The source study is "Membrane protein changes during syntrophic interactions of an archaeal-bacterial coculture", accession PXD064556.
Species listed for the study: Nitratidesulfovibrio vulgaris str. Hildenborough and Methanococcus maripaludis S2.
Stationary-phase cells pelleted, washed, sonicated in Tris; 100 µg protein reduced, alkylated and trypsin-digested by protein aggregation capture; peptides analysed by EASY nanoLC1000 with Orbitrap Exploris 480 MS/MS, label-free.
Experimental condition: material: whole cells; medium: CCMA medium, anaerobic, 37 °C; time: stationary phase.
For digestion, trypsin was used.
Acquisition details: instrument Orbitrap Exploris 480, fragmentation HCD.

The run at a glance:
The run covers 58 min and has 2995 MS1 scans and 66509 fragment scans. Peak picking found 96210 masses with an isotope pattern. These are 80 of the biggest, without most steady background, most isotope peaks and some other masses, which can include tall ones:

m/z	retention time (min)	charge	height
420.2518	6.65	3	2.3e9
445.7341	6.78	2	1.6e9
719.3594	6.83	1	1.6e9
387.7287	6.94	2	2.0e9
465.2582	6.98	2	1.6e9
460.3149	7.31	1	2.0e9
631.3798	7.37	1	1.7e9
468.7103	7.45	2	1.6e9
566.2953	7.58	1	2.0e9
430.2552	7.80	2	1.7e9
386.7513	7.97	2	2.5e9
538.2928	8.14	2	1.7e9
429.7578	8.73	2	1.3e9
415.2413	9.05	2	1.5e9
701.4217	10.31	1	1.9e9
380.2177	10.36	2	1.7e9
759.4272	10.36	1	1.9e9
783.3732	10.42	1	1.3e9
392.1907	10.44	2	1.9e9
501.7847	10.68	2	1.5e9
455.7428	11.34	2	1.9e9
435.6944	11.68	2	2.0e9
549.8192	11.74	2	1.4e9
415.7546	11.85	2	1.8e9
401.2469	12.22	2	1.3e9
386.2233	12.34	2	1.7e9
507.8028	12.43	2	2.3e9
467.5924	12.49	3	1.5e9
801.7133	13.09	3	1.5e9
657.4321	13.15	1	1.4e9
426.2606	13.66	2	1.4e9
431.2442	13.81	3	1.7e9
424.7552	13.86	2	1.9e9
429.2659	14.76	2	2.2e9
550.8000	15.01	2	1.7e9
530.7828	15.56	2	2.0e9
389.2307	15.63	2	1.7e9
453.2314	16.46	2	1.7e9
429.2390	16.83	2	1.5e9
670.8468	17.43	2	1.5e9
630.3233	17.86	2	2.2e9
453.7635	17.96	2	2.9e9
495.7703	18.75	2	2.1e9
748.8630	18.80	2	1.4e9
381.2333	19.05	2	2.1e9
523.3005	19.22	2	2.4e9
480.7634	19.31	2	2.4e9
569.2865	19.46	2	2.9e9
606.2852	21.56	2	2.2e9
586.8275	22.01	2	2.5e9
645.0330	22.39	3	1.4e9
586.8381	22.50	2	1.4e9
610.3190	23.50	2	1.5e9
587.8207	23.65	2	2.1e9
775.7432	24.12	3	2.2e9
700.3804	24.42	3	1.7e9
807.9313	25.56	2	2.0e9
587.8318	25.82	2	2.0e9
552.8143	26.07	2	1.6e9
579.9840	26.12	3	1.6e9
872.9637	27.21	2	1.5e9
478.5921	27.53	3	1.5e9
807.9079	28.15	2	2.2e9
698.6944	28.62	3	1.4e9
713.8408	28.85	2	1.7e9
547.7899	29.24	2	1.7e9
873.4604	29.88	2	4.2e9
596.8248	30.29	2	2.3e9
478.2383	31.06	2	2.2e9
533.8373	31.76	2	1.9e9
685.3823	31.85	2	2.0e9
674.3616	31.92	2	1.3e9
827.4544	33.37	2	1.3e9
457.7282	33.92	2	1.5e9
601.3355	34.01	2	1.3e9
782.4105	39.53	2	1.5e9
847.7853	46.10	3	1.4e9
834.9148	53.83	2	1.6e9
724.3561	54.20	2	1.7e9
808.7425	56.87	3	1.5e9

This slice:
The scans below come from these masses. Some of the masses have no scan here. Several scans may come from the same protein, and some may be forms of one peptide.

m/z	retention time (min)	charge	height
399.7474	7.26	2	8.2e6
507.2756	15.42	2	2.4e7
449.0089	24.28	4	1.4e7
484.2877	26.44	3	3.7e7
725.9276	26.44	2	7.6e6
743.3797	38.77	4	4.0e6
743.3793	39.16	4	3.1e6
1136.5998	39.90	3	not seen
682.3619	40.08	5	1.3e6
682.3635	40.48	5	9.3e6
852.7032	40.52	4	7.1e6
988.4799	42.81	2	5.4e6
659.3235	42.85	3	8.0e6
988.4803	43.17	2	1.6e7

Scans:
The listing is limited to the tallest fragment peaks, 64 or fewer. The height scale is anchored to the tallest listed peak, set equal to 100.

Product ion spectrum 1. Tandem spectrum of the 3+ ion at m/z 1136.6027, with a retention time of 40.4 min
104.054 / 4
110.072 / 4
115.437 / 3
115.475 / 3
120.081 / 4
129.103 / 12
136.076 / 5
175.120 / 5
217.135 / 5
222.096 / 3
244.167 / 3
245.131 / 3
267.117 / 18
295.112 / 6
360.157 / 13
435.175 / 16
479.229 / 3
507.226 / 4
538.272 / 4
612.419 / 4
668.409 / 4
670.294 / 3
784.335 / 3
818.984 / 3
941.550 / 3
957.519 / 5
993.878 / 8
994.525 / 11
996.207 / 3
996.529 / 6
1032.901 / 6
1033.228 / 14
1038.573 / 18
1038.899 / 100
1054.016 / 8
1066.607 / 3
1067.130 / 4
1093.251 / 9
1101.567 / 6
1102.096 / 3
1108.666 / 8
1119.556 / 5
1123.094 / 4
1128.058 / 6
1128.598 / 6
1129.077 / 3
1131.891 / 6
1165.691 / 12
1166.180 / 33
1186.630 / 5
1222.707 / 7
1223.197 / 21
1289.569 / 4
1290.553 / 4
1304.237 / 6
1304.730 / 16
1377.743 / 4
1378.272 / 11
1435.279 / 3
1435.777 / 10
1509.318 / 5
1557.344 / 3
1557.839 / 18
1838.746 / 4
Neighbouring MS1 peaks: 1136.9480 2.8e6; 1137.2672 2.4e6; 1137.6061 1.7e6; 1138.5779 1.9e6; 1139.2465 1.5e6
Identified fragments: 267.117 a2; 1304.730 y22 2+ iso1; 129.103 y1-H2O; 1165.691 y20 2+; 1222.707 y21 2+; 1304.237 y22 2+; 295.112 b2; 136.076 imm Y; 120.081 imm F; 612.419 y5; 104.054 imm M; 668.409 y11 2+; 1377.743 y23 2+; 110.072 imm H; 1557.344 y26 2+; 941.550 y16 2+; 1066.607 y9; 244.167 y2; 1435.279 y24 2+
Top hit: MYPFDFYNPTHIVFGKDRLPEIDRLVPK
Certainty: 0.90
Source protein: Alcohol dehydrogenase, iron-containing (DVU_2201, Q729Z6, Nitratidesulfovibrio vulgaris)

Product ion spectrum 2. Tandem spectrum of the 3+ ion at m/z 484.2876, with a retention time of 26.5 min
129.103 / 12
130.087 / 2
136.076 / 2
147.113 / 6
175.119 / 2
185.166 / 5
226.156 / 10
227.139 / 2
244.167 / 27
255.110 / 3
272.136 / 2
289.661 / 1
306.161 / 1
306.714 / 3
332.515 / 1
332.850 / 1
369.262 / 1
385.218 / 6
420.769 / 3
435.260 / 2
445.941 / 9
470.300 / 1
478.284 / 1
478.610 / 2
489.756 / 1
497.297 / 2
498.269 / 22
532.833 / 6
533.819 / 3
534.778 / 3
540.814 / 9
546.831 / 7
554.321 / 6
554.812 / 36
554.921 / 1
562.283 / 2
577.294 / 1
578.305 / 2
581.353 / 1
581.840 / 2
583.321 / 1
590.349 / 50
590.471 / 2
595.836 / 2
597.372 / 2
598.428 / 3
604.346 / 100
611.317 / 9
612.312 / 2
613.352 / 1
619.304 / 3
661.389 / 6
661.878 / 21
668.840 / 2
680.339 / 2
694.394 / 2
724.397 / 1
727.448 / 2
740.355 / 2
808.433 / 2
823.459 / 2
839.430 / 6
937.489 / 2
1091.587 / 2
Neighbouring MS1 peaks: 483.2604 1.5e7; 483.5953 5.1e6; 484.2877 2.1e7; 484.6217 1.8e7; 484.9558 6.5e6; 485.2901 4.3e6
Identified fragments: 604.346 b10 2+; 554.812 b9 2+; 244.167 y2; 498.269 b8 2+; 129.103 y1-H2O; 226.156 y2-H2O; 611.317 b5; 445.941 y11 3+; 147.113 y1; 385.218 b3; 839.430 b7; 533.819 y9 2+; 255.110 b2-NH3; 306.714 y5 2+; 420.769 y7 2+; 595.836 b10-NH3 2+; 272.136 b2; 227.139 y2-NH3; 478.610 p-NH3 3+; 130.087 y1-NH3; 727.448 y6; 1091.587 b9-NH3; 581.353 y10-H2O 2+; 489.756 b8-NH3 2+; 369.262 internal-RLV; 306.161 b5 2+; 724.397 b6; 478.284 p-H2O 3+; 583.321 a5
Top hit: DRLPEIDRLVPK
Certainty: 0.99
Source protein: Alcohol dehydrogenase, iron-containing (DVU_2201, Q729Z6, Nitratidesulfovibrio vulgaris)

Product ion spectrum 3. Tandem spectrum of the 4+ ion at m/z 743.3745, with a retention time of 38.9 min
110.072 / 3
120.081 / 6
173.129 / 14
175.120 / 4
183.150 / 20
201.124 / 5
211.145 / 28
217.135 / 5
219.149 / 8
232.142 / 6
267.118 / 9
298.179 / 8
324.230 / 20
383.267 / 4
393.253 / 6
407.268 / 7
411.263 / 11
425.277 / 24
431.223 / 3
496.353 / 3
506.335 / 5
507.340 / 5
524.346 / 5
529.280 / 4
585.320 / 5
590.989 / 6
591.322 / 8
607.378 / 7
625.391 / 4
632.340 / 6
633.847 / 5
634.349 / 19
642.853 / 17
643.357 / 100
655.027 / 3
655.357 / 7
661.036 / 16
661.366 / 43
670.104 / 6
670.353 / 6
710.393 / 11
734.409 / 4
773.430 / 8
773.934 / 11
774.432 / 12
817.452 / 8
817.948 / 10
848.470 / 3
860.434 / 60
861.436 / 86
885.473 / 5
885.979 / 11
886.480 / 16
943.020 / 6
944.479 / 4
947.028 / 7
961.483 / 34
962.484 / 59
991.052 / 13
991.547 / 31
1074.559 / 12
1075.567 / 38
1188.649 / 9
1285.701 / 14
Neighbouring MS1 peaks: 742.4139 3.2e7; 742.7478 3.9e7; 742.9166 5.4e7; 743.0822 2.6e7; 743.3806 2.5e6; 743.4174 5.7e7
Identified fragments: 860.434 y21 3+; 267.118 a2; 591.322 y10-NH3 2+; 947.028 y16 2+; 120.081 imm F; 175.120 y1; 110.072 imm H
Top hit: MYPFDFYNPTHIVFGKDRLPEIDR
Certainty: 0.60
Source protein: Alcohol dehydrogenase, iron-containing (DVU_2201, Q729Z6, Nitratidesulfovibrio vulgaris), if the peptide is right
Another precursor seems to contribute: SLPLLTPMSEIAGR, charge 2, m/z 742.92; its peaks: 201.124 b2; 232.142 y2; 298.179 b3; 411.263 b4; 524.346 b5; 625.391 b6; 632.340 y6; 961.483 y9; 1074.559 y10

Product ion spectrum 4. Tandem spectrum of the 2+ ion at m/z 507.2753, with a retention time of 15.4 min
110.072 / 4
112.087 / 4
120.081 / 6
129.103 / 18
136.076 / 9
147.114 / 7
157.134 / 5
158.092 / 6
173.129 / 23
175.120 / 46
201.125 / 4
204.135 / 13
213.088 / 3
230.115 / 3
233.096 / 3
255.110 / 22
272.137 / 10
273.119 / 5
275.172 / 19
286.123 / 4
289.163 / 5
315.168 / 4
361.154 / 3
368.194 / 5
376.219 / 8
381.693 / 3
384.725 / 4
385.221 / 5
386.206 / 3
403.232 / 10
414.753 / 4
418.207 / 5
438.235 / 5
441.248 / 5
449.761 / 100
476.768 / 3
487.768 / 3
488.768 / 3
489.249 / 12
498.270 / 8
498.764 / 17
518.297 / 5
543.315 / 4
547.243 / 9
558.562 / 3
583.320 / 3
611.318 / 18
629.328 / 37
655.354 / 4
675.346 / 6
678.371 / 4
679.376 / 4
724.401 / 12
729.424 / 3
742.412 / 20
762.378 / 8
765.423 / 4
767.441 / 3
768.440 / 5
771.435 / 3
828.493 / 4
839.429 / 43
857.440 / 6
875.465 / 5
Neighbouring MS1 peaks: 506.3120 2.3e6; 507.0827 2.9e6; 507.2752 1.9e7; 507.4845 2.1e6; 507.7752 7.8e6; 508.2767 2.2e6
Against scan 2, this peptide measures about 437.30 Da lighter. Recurring here: that scan's b2, b3, b5, b6 and b7. Shifted by that mass, divided by the ion's charge: that scan's y9 2+ to 315.168 (y5 2+ here).
Identified fragments: 449.761 y7 2+; 175.120 y1; 839.429 b7; 629.328 y5; 255.110 b2-NH3; 742.412 y6; 611.318 b5; 498.764 p-NH3 2+; 724.401 b6; 272.137 b2; 403.232 y3; 498.270 p-H2O 2+; 158.092 y1-NH3; 368.194 b3-NH3; 273.119 y2-NH3; 385.221 b3; 441.248 y7-NH3 2+; 112.087 imm R-NH3; 315.168 y5 2+; 583.320 a5; 386.206 y3-NH3
Top hit: DRLPEIDR
Certainty: 0.99
Source protein: Alcohol dehydrogenase, iron-containing (DVU_2201, Q729Z6, Nitratidesulfovibrio vulgaris)

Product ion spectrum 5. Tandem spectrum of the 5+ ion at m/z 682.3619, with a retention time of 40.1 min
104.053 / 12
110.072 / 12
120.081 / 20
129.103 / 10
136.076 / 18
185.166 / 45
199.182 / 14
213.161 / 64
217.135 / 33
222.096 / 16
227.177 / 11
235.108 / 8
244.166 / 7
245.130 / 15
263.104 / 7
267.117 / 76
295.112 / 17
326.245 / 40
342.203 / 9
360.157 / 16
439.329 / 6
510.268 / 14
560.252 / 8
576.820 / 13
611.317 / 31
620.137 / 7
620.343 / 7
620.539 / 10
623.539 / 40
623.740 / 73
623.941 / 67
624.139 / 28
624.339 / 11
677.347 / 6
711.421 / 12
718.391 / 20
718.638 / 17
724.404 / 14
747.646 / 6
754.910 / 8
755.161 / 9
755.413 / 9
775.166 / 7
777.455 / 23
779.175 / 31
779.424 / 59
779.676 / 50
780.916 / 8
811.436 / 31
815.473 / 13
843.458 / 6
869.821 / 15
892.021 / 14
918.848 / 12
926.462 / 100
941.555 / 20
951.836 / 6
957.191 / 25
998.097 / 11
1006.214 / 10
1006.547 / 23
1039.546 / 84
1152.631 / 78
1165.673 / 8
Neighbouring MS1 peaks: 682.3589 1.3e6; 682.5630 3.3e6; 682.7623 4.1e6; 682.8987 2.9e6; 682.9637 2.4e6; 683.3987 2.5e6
Same neutral mass as scan 1, in a different charge state and at about the same time. The peaks in common include scan 1's b2, y2, y16 2+ and y20 2+.
Identified fragments: 267.117 a2; 623.740 y26 5+ iso1; 623.941 y26 5+ iso2; 623.539 y26 5+; 624.139 y26 5+ iso3; 957.191 y24 3+; 777.455 y20 3+; 1006.547 y25 3+ iso1; 941.555 y16 2+; 120.081 imm F; 136.076 imm Y; 295.112 b2; 360.157 internal-PFD; 869.821 y22 3+; 892.021 y15 2+; 815.473 y21 3+; 918.848 y23 3+; 711.421 y18 3+; 110.072 imm H; 104.053 imm M; 998.097 y17 2+; 1006.214 y25 3+; 129.103 y1-H2O; 1165.673 y20 2+; 244.166 y2
Top hit: MYPFDFYNPTHIVFGKDRLPEIDRLVPK
Certainty: 0.90
Source protein: Alcohol dehydrogenase, iron-containing (DVU_2201, Q729Z6, Nitratidesulfovibrio vulgaris)
Another precursor seems to contribute: LVIIDSLTSTFR, charge 2, m/z 682.90; its peaks: 213.161 b2; 326.245 b3; 439.329 b4; 510.268 y4; 611.317 y5; 724.404 y6; 811.436 y7; 926.462 y8; 1039.546 y9; 1152.631 y10

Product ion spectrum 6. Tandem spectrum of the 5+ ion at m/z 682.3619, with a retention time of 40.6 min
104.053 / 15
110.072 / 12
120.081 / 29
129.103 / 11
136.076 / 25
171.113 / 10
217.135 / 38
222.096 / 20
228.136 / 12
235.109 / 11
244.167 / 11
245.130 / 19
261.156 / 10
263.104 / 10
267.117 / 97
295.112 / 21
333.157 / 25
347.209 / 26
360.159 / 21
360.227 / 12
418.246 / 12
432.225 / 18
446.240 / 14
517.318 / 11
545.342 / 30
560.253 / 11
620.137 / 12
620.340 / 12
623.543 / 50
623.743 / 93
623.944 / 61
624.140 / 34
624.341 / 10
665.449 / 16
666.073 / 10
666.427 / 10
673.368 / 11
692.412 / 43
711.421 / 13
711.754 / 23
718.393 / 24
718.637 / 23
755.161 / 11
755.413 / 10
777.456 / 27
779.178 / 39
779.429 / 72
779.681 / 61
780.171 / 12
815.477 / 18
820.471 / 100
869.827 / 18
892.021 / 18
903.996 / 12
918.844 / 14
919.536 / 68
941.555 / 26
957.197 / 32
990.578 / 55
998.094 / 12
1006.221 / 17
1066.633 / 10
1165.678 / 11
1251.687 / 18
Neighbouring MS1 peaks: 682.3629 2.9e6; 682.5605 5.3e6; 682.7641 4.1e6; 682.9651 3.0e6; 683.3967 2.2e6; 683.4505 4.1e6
Same precursor as scan 5. Shared peaks include scan 5's y20 2+, y20 3+, y21 3+, y22 3+, y23 3+, y24 3+, y25 3+ and y26 5+.
Identified fragments: 267.117 a2; 623.743 y26 5+ iso1; 623.944 y26 5+ iso2; 623.543 y26 5+; 624.140 y26 5+ iso3; 957.197 y24 3+; 120.081 imm F; 777.456 y20 3+; 941.555 y16 2+; 136.076 imm Y; 711.754 y18 3+ iso1; 360.159 internal-PFD; 295.112 b2; 869.827 y22 3+; 815.477 y21 3+; 892.021 y15 2+; 1006.221 y25 3+; 104.053 imm M; 918.844 y23 3+; 711.421 y18 3+; 998.094 y17 2+; 110.072 imm H; 129.103 y1-H2O; 1165.678 y20 2+; 244.167 y2; 1066.633 y9
Top hit: MYPFDFYNPTHIVFGKDRLPEIDRLVPK
Certainty: 0.90
Source protein: Alcohol dehydrogenase, iron-containing (DVU_2201, Q729Z6, Nitratidesulfovibrio vulgaris)
Another precursor seems to contribute: IGGFAVQFGLLSR, charge 2, m/z 682.89; its peaks: 171.113 b2; 228.136 b3; 446.240 b5; 545.342 y5; 673.368 b7; 692.412 y6; 820.471 y7; 990.578 y9; 1251.687 y12

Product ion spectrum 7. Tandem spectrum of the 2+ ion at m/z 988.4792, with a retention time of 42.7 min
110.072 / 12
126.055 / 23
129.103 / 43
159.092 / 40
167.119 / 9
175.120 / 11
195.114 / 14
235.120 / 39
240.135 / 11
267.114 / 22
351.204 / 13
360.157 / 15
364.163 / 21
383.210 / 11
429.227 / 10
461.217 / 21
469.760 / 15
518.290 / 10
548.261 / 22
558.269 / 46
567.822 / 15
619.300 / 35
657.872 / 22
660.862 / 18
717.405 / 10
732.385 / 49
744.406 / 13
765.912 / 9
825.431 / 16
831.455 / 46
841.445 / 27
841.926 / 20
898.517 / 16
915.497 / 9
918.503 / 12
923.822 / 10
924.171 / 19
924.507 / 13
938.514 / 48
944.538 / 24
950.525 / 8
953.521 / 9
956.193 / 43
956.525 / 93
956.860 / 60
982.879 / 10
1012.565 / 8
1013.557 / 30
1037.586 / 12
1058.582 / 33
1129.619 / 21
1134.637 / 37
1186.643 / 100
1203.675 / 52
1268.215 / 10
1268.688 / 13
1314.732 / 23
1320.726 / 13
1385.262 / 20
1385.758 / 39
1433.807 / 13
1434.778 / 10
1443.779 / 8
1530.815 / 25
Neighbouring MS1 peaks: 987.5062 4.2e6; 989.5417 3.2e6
Identified fragments: 129.103 y1-H2O; 267.114 a2; 364.163 a3; 898.517 y8; 351.204 y3; 110.072 imm H; 1012.565 y9
Top hit: MYPFDFYNPTHIVFGK
Certainty: 0.60
Source protein: Alcohol dehydrogenase, iron-containing (DVU_2201, Q729Z6, Nitratidesulfovibrio vulgaris), if the peptide is right

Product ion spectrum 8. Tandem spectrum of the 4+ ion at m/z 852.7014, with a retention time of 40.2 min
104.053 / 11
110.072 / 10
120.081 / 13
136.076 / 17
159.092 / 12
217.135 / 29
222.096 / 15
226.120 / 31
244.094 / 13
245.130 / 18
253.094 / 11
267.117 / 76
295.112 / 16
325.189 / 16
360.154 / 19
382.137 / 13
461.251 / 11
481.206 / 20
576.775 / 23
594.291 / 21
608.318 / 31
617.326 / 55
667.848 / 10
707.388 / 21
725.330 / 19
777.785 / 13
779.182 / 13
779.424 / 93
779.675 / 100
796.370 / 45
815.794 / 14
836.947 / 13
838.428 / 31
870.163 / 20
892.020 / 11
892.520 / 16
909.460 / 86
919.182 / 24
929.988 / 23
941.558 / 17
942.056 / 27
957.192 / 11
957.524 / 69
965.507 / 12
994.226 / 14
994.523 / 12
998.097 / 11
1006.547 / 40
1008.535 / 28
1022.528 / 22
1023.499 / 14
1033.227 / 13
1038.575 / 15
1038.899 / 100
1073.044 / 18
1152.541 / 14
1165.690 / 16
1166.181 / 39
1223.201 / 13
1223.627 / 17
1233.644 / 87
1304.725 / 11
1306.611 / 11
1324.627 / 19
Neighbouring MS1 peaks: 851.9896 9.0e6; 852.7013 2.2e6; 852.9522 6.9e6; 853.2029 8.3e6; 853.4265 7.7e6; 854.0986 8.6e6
The same neutral mass as scan 5, at another charge and at about the same time. Recurring here: that scan's b2, y15 2+, y16 2+, y17 2+, y20 2+ and y24 3+.
Identified fragments: 267.117 a2; 942.056 y16 2+ iso1; 1022.528 b25 3+; 941.558 y16 2+; 136.076 imm Y; 295.112 b2; 1165.690 y20 2+; 892.520 y15 2+ iso1; 1038.575 y26 3+; 120.081 imm F; 779.182 y26 4+; 957.192 y24 3+; 998.097 y17 2+; 104.053 imm M; 892.020 y15 2+; 110.072 imm H
Top hit: MYPFDFYNPTHIVFGKDRLPEIDRLVPK
Certainty: 0.90
Source protein: Alcohol dehydrogenase, iron-containing (DVU_2201, Q729Z6, Nitratidesulfovibrio vulgaris)

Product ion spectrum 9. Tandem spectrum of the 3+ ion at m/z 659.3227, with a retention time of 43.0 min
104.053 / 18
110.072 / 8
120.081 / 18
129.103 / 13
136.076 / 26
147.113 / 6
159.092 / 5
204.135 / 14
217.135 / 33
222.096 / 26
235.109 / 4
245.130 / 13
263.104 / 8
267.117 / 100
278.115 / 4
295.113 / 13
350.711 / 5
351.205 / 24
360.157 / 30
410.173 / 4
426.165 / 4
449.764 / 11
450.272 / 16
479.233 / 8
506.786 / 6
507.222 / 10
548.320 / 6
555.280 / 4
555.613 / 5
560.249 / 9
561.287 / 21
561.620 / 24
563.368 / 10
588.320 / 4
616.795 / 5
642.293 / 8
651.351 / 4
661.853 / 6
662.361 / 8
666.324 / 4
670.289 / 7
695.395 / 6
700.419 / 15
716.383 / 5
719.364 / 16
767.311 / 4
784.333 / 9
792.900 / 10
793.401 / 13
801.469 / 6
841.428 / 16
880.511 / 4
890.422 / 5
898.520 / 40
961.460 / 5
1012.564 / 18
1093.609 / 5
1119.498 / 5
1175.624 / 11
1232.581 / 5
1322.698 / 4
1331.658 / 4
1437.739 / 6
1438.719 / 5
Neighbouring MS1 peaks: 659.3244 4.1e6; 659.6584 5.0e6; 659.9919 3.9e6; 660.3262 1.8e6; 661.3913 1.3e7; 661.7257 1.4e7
Relative to scan 8, this peptide measures about 1431.83 Da lighter. The peaks in common include that scan's b2. Moved by the same mass, divided by the ion's charge: scan 8's y20 2+ to 449.764 (y8 2+ here), y26 3+ to 561.287 (y14 3+ here).
Identified fragments: 267.117 a2; 898.520 y8; 217.135 internal-PF-CO; 360.157 internal-PFD; 136.076 imm Y; 561.620 y14 3+ iso1; 351.205 y3; 561.287 y14 3+; 1012.564 y9; 120.081 imm F; 104.053 imm M; 450.272 y4; 841.428 y14 2+; 719.364 y12 2+; 700.419 y6; 204.135 y2; 245.130 internal-PF; 129.103 y1-H2O; 295.113 b2; 793.401 y13 2+ iso1; 449.764 y8 2+; 1175.624 y10; 792.900 y13 2+; 784.333 internal-PFDFYN; 110.072 imm H; 263.104 internal-FD; 662.361 y11 2+ iso1; 670.289 internal-PFDFY; 661.853 y11 2+; 147.113 y1; 506.786 y9 2+; 801.469 y7; 695.395 internal-PTHIVF; 548.320 internal-PTHIV; 350.711 y6 2+; 1322.698 y11; 235.109 internal-FD-CO; 410.173 internal-FDF; 588.320 y10 2+; 278.115 internal-YN; 880.511 y8-H2O
Top hit: MYPFDFYNPTHIVFGK
Certainty: 0.99
Source protein: Alcohol dehydrogenase, iron-containing (DVU_2201, Q729Z6, Nitratidesulfovibrio vulgaris)

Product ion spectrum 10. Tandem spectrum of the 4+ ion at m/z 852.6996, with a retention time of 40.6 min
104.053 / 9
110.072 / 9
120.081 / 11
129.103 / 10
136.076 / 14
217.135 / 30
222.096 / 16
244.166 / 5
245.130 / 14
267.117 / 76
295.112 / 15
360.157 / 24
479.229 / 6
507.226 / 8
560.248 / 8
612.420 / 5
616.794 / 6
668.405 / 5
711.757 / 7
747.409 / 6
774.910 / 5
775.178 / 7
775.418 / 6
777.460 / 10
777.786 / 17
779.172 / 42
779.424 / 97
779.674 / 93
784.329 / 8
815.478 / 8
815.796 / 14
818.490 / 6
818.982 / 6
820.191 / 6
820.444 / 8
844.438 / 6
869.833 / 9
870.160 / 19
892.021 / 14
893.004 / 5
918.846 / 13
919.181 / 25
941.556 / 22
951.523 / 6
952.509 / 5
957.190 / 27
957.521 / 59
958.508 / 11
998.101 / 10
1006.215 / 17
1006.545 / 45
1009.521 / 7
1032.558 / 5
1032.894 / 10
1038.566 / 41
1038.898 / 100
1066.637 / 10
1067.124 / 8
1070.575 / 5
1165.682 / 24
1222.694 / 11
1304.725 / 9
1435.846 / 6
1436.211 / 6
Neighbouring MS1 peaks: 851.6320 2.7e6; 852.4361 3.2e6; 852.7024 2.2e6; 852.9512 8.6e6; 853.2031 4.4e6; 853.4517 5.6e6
The same neutral mass as scan 5, at another charge. Recurring here: scan 5's y17 2+, y20 2+, y20 3+, y21 3+, y22 3+, y23 3+, y24 3+ and y25 3+.
Identified fragments: 1038.898 y26 3+ iso1; 779.424 y26 4+ iso1; 779.674 y26 4+ iso2; 267.117 a2; 957.521 y24 3+ iso1; 1006.545 y25 3+ iso1; 779.172 y26 4+; 1038.566 y26 3+; 957.190 y24 3+; 919.181 y23 3+ iso1; 360.157 internal-PFD; 1165.682 y20 2+; 941.556 y16 2+; 870.160 y22 3+ iso1; 1006.215 y25 3+; 295.112 b2; 892.021 y15 2+; 136.076 imm Y; 918.846 y23 3+; 1222.694 y21 2+; 120.081 imm F; 1066.637 y9; 998.101 y17 2+; 777.460 y20 3+; 129.103 y1-H2O; 104.053 imm M; 869.833 y22 3+; 110.072 imm H; 507.226 internal-PFDF; 815.478 y21 3+; 818.490 y14 2+; 668.405 y11 2+; 612.420 y5; 244.166 y2
Top hit: MYPFDFYNPTHIVFGKDRLPEIDRLVPK
Certainty: 0.99
Source protein: Alcohol dehydrogenase, iron-containing (DVU_2201, Q729Z6, Nitratidesulfovibrio vulgaris)

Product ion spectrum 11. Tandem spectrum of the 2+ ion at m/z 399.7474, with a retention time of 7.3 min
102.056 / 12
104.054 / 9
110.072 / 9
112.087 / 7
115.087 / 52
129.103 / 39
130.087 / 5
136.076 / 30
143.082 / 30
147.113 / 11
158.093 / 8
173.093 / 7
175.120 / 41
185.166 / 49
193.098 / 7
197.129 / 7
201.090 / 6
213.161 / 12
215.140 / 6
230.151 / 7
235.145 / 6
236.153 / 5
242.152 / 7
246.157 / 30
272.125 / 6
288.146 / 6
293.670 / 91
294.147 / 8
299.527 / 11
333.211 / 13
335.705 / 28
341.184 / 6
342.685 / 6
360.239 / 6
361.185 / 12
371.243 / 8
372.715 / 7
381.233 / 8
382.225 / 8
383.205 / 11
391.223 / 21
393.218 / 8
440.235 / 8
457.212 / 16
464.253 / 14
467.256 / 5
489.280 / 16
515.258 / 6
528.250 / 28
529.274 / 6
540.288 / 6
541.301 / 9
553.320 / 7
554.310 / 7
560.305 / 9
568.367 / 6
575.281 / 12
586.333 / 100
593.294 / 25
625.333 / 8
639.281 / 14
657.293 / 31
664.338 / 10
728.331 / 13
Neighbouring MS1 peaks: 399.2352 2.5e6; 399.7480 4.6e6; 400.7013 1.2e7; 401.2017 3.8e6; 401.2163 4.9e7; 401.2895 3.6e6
Identified fragments: 586.333 y5; 293.670 y5 2+; 185.166 a2; 175.120 y1; 246.157 y2; 489.280 y4; 213.161 b2; 361.185 y3; 158.093 y1-NH3; 112.087 imm R-NH3; 341.184 internal-PKD
Top hit: LVPKDAR
Certainty: 0.80
Source protein: Alcohol dehydrogenase, iron-containing (DVU_2201, Q729Z6, Nitratidesulfovibrio vulgaris), if the peptide is right

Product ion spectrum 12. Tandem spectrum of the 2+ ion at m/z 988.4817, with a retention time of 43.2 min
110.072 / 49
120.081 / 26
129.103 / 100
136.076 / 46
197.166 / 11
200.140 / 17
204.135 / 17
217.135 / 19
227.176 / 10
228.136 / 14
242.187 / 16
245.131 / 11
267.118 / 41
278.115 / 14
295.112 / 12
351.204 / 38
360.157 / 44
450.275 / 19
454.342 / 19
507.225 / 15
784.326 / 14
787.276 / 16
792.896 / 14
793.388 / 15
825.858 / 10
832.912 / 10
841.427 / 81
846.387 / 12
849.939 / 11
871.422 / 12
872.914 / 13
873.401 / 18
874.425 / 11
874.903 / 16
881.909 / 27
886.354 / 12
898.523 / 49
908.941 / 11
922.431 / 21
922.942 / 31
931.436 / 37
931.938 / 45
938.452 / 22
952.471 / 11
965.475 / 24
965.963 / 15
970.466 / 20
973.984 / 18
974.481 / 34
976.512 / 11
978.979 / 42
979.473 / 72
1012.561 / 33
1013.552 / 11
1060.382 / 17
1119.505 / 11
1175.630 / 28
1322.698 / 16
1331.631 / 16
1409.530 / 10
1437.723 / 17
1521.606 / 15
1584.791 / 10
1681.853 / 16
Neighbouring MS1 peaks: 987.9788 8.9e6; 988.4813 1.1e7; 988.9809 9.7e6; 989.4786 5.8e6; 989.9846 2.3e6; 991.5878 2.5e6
Same neutral mass as scan 9, at another charge and at about the same time. The peaks in common include that scan's y3, y4, y8, y9, y10, y11, y13 2+ and y14 2+.
Identified fragments: 129.103 y1-H2O; 841.427 y14 2+; 979.473 p-H2O 2+; 898.523 y8; 110.072 imm H; 136.076 imm Y; 360.157 internal-PFD; 267.118 a2; 351.204 y3; 1012.561 y9; 1175.630 y10; 120.081 imm F; 217.135 internal-PF-CO; 450.275 y4; 1437.723 y12; 204.135 y2; 1681.853 y14; 1322.698 y11; 507.225 internal-PFDF; 792.896 y13 2+; 278.115 internal-YN; 295.112 b2; 245.131 internal-PF; 832.912 y14-NH3 2+; 1584.791 y13
Top hit: MYPFDFYNPTHIVFGK
Certainty: 0.99
Source protein: Alcohol dehydrogenase, iron-containing (DVU_2201, Q729Z6, Nitratidesulfovibrio vulgaris)

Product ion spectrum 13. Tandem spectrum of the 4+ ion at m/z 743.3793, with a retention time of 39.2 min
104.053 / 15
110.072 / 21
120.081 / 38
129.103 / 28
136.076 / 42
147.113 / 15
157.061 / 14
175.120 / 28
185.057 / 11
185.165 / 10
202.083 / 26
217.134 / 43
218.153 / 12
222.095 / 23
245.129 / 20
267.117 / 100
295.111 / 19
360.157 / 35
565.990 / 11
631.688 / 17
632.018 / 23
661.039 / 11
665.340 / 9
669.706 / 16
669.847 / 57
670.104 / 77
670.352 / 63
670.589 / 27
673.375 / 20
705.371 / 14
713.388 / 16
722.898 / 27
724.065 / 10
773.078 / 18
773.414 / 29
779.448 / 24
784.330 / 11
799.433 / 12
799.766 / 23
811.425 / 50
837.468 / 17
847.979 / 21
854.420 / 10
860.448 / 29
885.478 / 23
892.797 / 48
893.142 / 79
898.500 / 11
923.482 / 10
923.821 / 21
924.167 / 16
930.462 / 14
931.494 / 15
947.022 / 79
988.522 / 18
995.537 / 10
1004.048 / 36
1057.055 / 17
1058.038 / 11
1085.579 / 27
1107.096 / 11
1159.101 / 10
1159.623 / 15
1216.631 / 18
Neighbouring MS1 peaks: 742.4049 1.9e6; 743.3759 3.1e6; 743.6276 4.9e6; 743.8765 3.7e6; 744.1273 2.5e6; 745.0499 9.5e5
Against scan 10, this peptide measures about 437.28 Da lighter. Recurring here: that scan's b2. Moved by the same mass, divided by the ion's charge: scan 10's y15 2+ to 673.375 (y11 2+ here), y16 2+ to 722.898 (y12 2+ here), y17 2+ to 779.448 (y13 2+ here), y20 2+ to 947.022 (y16 2+ here), y20 3+ to 631.688 (y16 3+ here).
Identified fragments: 267.117 a2; 947.022 y16 2+; 670.104 y22 4+ iso1; 670.352 y22 4+ iso2; 669.847 y22 4+; 811.425 y20 3+; 892.797 y22 3+; 217.134 internal-PF-CO; 136.076 imm Y; 120.081 imm F; 1004.048 y17 2+; 360.157 internal-PFD; 860.448 y21 3+; 773.414 y19 3+ iso1; 175.120 y1; 1085.579 y18 2+; 722.898 y12 2+; 779.448 y13 2+; 632.018 y16 3+ iso1; 847.979 y14 2+; 110.072 imm H; 673.375 y11 2+; 245.129 internal-PF; 295.111 b2; 773.078 y19 3+; 1216.631 y20 2+; 631.688 y16 3+; 669.706 y17 3+; 104.053 imm M; 898.500 y7; 1159.101 y19 2+; 995.537 y8-H2O; 724.065 y18 3+
Top hit: MYPFDFYNPTHIVFGKDRLPEIDR
Certainty: 0.99
Source protein: Alcohol dehydrogenase, iron-containing (DVU_2201, Q729Z6, Nitratidesulfovibrio vulgaris)

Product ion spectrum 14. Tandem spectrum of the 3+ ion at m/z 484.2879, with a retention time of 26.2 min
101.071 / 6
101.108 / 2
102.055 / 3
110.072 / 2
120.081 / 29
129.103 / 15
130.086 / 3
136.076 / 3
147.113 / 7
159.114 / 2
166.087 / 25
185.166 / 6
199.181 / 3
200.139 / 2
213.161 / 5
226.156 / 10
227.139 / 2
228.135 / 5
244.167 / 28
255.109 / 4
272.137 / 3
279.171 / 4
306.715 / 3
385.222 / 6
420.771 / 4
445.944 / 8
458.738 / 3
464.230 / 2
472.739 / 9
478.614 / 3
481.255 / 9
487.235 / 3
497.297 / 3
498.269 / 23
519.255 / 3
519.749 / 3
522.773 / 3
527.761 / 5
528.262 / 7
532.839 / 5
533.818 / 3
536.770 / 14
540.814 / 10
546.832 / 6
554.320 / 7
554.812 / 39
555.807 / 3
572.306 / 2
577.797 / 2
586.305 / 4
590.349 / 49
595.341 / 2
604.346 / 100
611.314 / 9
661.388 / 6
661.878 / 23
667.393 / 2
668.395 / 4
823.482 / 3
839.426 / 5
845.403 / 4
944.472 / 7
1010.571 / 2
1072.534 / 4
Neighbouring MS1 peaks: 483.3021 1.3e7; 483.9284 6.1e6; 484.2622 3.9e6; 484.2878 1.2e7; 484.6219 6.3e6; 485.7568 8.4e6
Same precursor as scan 2 and at about the same time. Shared peaks include that scan's b9 2+, b10 2+, y1, y2, y5 2+, y7 2+, y9 2+ and y11 3+.
Identified fragments: 604.346 b10 2+; 554.812 b9 2+; 244.167 y2; 498.269 b8 2+; 129.103 y1-H2O; 226.156 y2-H2O; 611.314 b5; 445.944 y11 3+; 147.113 y1; 385.222 b3; 185.166 internal-LV-CO; 839.426 b7; 213.161 internal-LV; 420.771 y7 2+; 255.109 b2-NH3; 478.614 p-NH3 3+; 306.715 y5 2+; 102.055 imm E; 533.818 y9 2+; 272.137 b2; 130.086 y1-NH3; 227.139 y2-NH3; 595.341 b10-H2O 2+; 101.108 imm K
Top hit: DRLPEIDRLVPK
Certainty: 0.99
Source protein: Alcohol dehydrogenase, iron-containing (DVU_2201, Q729Z6, Nitratidesulfovibrio vulgaris)

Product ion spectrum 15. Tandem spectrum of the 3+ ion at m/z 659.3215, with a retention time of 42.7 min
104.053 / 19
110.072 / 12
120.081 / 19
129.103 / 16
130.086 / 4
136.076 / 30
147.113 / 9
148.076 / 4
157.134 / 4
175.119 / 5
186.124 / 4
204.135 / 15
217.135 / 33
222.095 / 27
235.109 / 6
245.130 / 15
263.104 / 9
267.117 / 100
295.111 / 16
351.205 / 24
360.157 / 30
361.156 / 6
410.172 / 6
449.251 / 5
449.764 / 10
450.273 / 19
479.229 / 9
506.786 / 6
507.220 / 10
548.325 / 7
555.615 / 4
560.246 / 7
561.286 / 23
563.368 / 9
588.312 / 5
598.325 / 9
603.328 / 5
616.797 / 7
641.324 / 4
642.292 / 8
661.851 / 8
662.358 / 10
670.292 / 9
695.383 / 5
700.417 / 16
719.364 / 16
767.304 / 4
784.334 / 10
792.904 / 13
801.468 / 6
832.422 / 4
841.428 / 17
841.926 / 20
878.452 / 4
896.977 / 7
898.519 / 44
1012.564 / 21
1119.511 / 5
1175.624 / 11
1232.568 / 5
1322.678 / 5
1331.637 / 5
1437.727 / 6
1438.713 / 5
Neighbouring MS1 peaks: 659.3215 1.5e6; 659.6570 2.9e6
The same precursor as scan 9 and at about the same time. Shared peaks include that scan's y9 2+, y10, y10 2+, y11 2+, y12 2+, y13 2+, y14 2+ and y14 3+.
Identified fragments: 267.117 a2; 898.519 y8; 217.135 internal-PF-CO; 360.157 internal-PFD; 136.076 imm Y; 351.205 y3; 561.286 y14 3+; 1012.564 y9; 841.926 y14 2+ iso1; 120.081 imm F; 450.273 y4; 104.053 imm M; 841.428 y14 2+; 700.417 y6; 295.111 b2; 719.364 y12 2+; 129.103 y1-H2O; 204.135 y2; 245.130 internal-PF; 792.904 y13 2+; 110.072 imm H; 1175.624 y10; 662.358 y11 2+ iso1; 449.764 y8 2+; 784.334 internal-PFDFYN; 147.113 y1; 670.292 internal-PFDFY; 263.104 internal-FD; 661.851 y11 2+; 548.325 internal-PTHIV; 1437.727 y12; 801.468 y7; 506.786 y9 2+; 235.109 internal-FD-CO; 410.172 internal-FDF; 588.312 y10 2+; 449.251 internal-PTHI; 130.086 y1-NH3; 186.124 y2-H2O; 832.422 y14-H2O 2+
Top hit: MYPFDFYNPTHIVFGK
Certainty: 0.99
Source protein: Alcohol dehydrogenase, iron-containing (DVU_2201, Q729Z6, Nitratidesulfovibrio vulgaris)

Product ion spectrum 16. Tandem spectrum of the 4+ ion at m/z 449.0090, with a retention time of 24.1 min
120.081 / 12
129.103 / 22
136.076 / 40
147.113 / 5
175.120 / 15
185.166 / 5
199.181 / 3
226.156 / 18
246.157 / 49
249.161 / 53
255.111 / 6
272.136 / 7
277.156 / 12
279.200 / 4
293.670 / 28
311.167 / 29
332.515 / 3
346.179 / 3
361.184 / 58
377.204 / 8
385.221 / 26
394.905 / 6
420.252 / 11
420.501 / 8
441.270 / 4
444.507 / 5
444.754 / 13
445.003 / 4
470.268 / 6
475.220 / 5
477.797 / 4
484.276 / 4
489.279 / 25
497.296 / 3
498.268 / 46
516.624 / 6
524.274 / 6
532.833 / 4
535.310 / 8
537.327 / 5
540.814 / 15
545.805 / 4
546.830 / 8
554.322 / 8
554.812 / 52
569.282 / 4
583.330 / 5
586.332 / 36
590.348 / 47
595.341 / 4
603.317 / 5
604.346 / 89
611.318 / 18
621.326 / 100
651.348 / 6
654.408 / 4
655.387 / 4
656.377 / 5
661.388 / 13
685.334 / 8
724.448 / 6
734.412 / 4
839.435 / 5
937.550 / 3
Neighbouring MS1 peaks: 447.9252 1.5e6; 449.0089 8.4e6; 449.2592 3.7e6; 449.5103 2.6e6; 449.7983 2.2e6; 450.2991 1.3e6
Relative to scan 14, the neutral mass is about 342.17 Da heavier. The peaks in common include that scan's b2, b3, b5, b7, b8 2+, b9 2+ and b10 2+. Moved by the same mass, divided by the ion's charge: that scan's y1 to 489.279 (y4 here), y2 to 586.332 (y5 here), y5 2+ to 477.797 (y8 2+ here).
Identified fragments: 604.346 b10 2+; 361.184 y3; 554.812 b9 2+; 246.157 y2; 498.268 b8 2+; 586.332 y5; 293.670 y5 2+; 385.221 b3; 489.279 y4; 611.318 b5; 226.156 internal-PK; 175.120 y1; 444.754 p-NH3 4+; 420.252 y14 4+; 420.501 y14 4+ iso1; 535.310 y9 2+; 272.136 b2; 516.624 b13 3+; 255.111 b2-NH3; 394.905 y10 3+; 470.268 y12 3+; 839.435 b7; 444.507 p-H2O 4+; 656.377 y11 2+; 445.003 p-NH3 4+ iso1; 595.341 b10-H2O 2+; 545.805 b9-H2O 2+; 477.797 y8 2+; 332.515 b8 3+
Top hit: DRLPEIDRLVPKDAR
Certainty: 0.99
Source protein: Alcohol dehydrogenase, iron-containing (DVU_2201, Q729Z6, Nitratidesulfovibrio vulgaris)
Another precursor seems to contribute: YLPFTEK, charge 2, m/z 449.24; its peaks: 147.113 y1; 277.156 b2; 377.204 y3; 524.274 y4; 621.326 y5; 734.412 y6

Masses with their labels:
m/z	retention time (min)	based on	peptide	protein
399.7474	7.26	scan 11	LVPKDAR (uncertain)	Alcohol dehydrogenase, iron-containing (Q729Z6), if the peptide is right
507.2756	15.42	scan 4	DRLPEIDR	Alcohol dehydrogenase, iron-containing (Q729Z6)
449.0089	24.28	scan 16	DRLPEIDRLVPKDAR	Alcohol dehydrogenase, iron-containing (Q729Z6)
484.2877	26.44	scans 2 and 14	DRLPEIDRLVPK	Alcohol dehydrogenase, iron-containing (Q729Z6)
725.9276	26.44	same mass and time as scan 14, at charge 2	DRLPEIDRLVPK	Alcohol dehydrogenase, iron-containing (Q729Z6)
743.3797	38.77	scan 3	MYPFDFYNPTHIVFGKDRLPEIDR (uncertain)	Alcohol dehydrogenase, iron-containing (Q729Z6), if the peptide is right
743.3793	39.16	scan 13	MYPFDFYNPTHIVFGKDRLPEIDR	Alcohol dehydrogenase, iron-containing (Q729Z6)
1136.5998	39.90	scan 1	MYPFDFYNPTHIVFGKDRLPEIDRLVPK	Alcohol dehydrogenase, iron-containing (Q729Z6)
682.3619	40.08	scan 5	MYPFDFYNPTHIVFGKDRLPEIDRLVPK	Alcohol dehydrogenase, iron-containing (Q729Z6)
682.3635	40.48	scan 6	MYPFDFYNPTHIVFGKDRLPEIDRLVPK	Alcohol dehydrogenase, iron-containing (Q729Z6)
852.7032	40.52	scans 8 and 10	MYPFDFYNPTHIVFGKDRLPEIDRLVPK	Alcohol dehydrogenase, iron-containing (Q729Z6)
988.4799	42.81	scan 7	MYPFDFYNPTHIVFGK (uncertain)	Alcohol dehydrogenase, iron-containing (Q729Z6), if the peptide is right
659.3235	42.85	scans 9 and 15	MYPFDFYNPTHIVFGK	Alcohol dehydrogenase, iron-containing (Q729Z6)
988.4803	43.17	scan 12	MYPFDFYNPTHIVFGK	Alcohol dehydrogenase, iron-containing (Q729Z6)

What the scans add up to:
- Scans 1, 2, 4, 5, 6, 8, 9, 10, 12, 13, 14, 15 and 16: 6 peptides of Alcohol dehydrogenase, iron-containing (DVU_2201, Q729Z6, Nitratidesulfovibrio vulgaris). These scans cover residues 1-31 of its 385 residues. Scans 3, 7 and 11 may belong here too.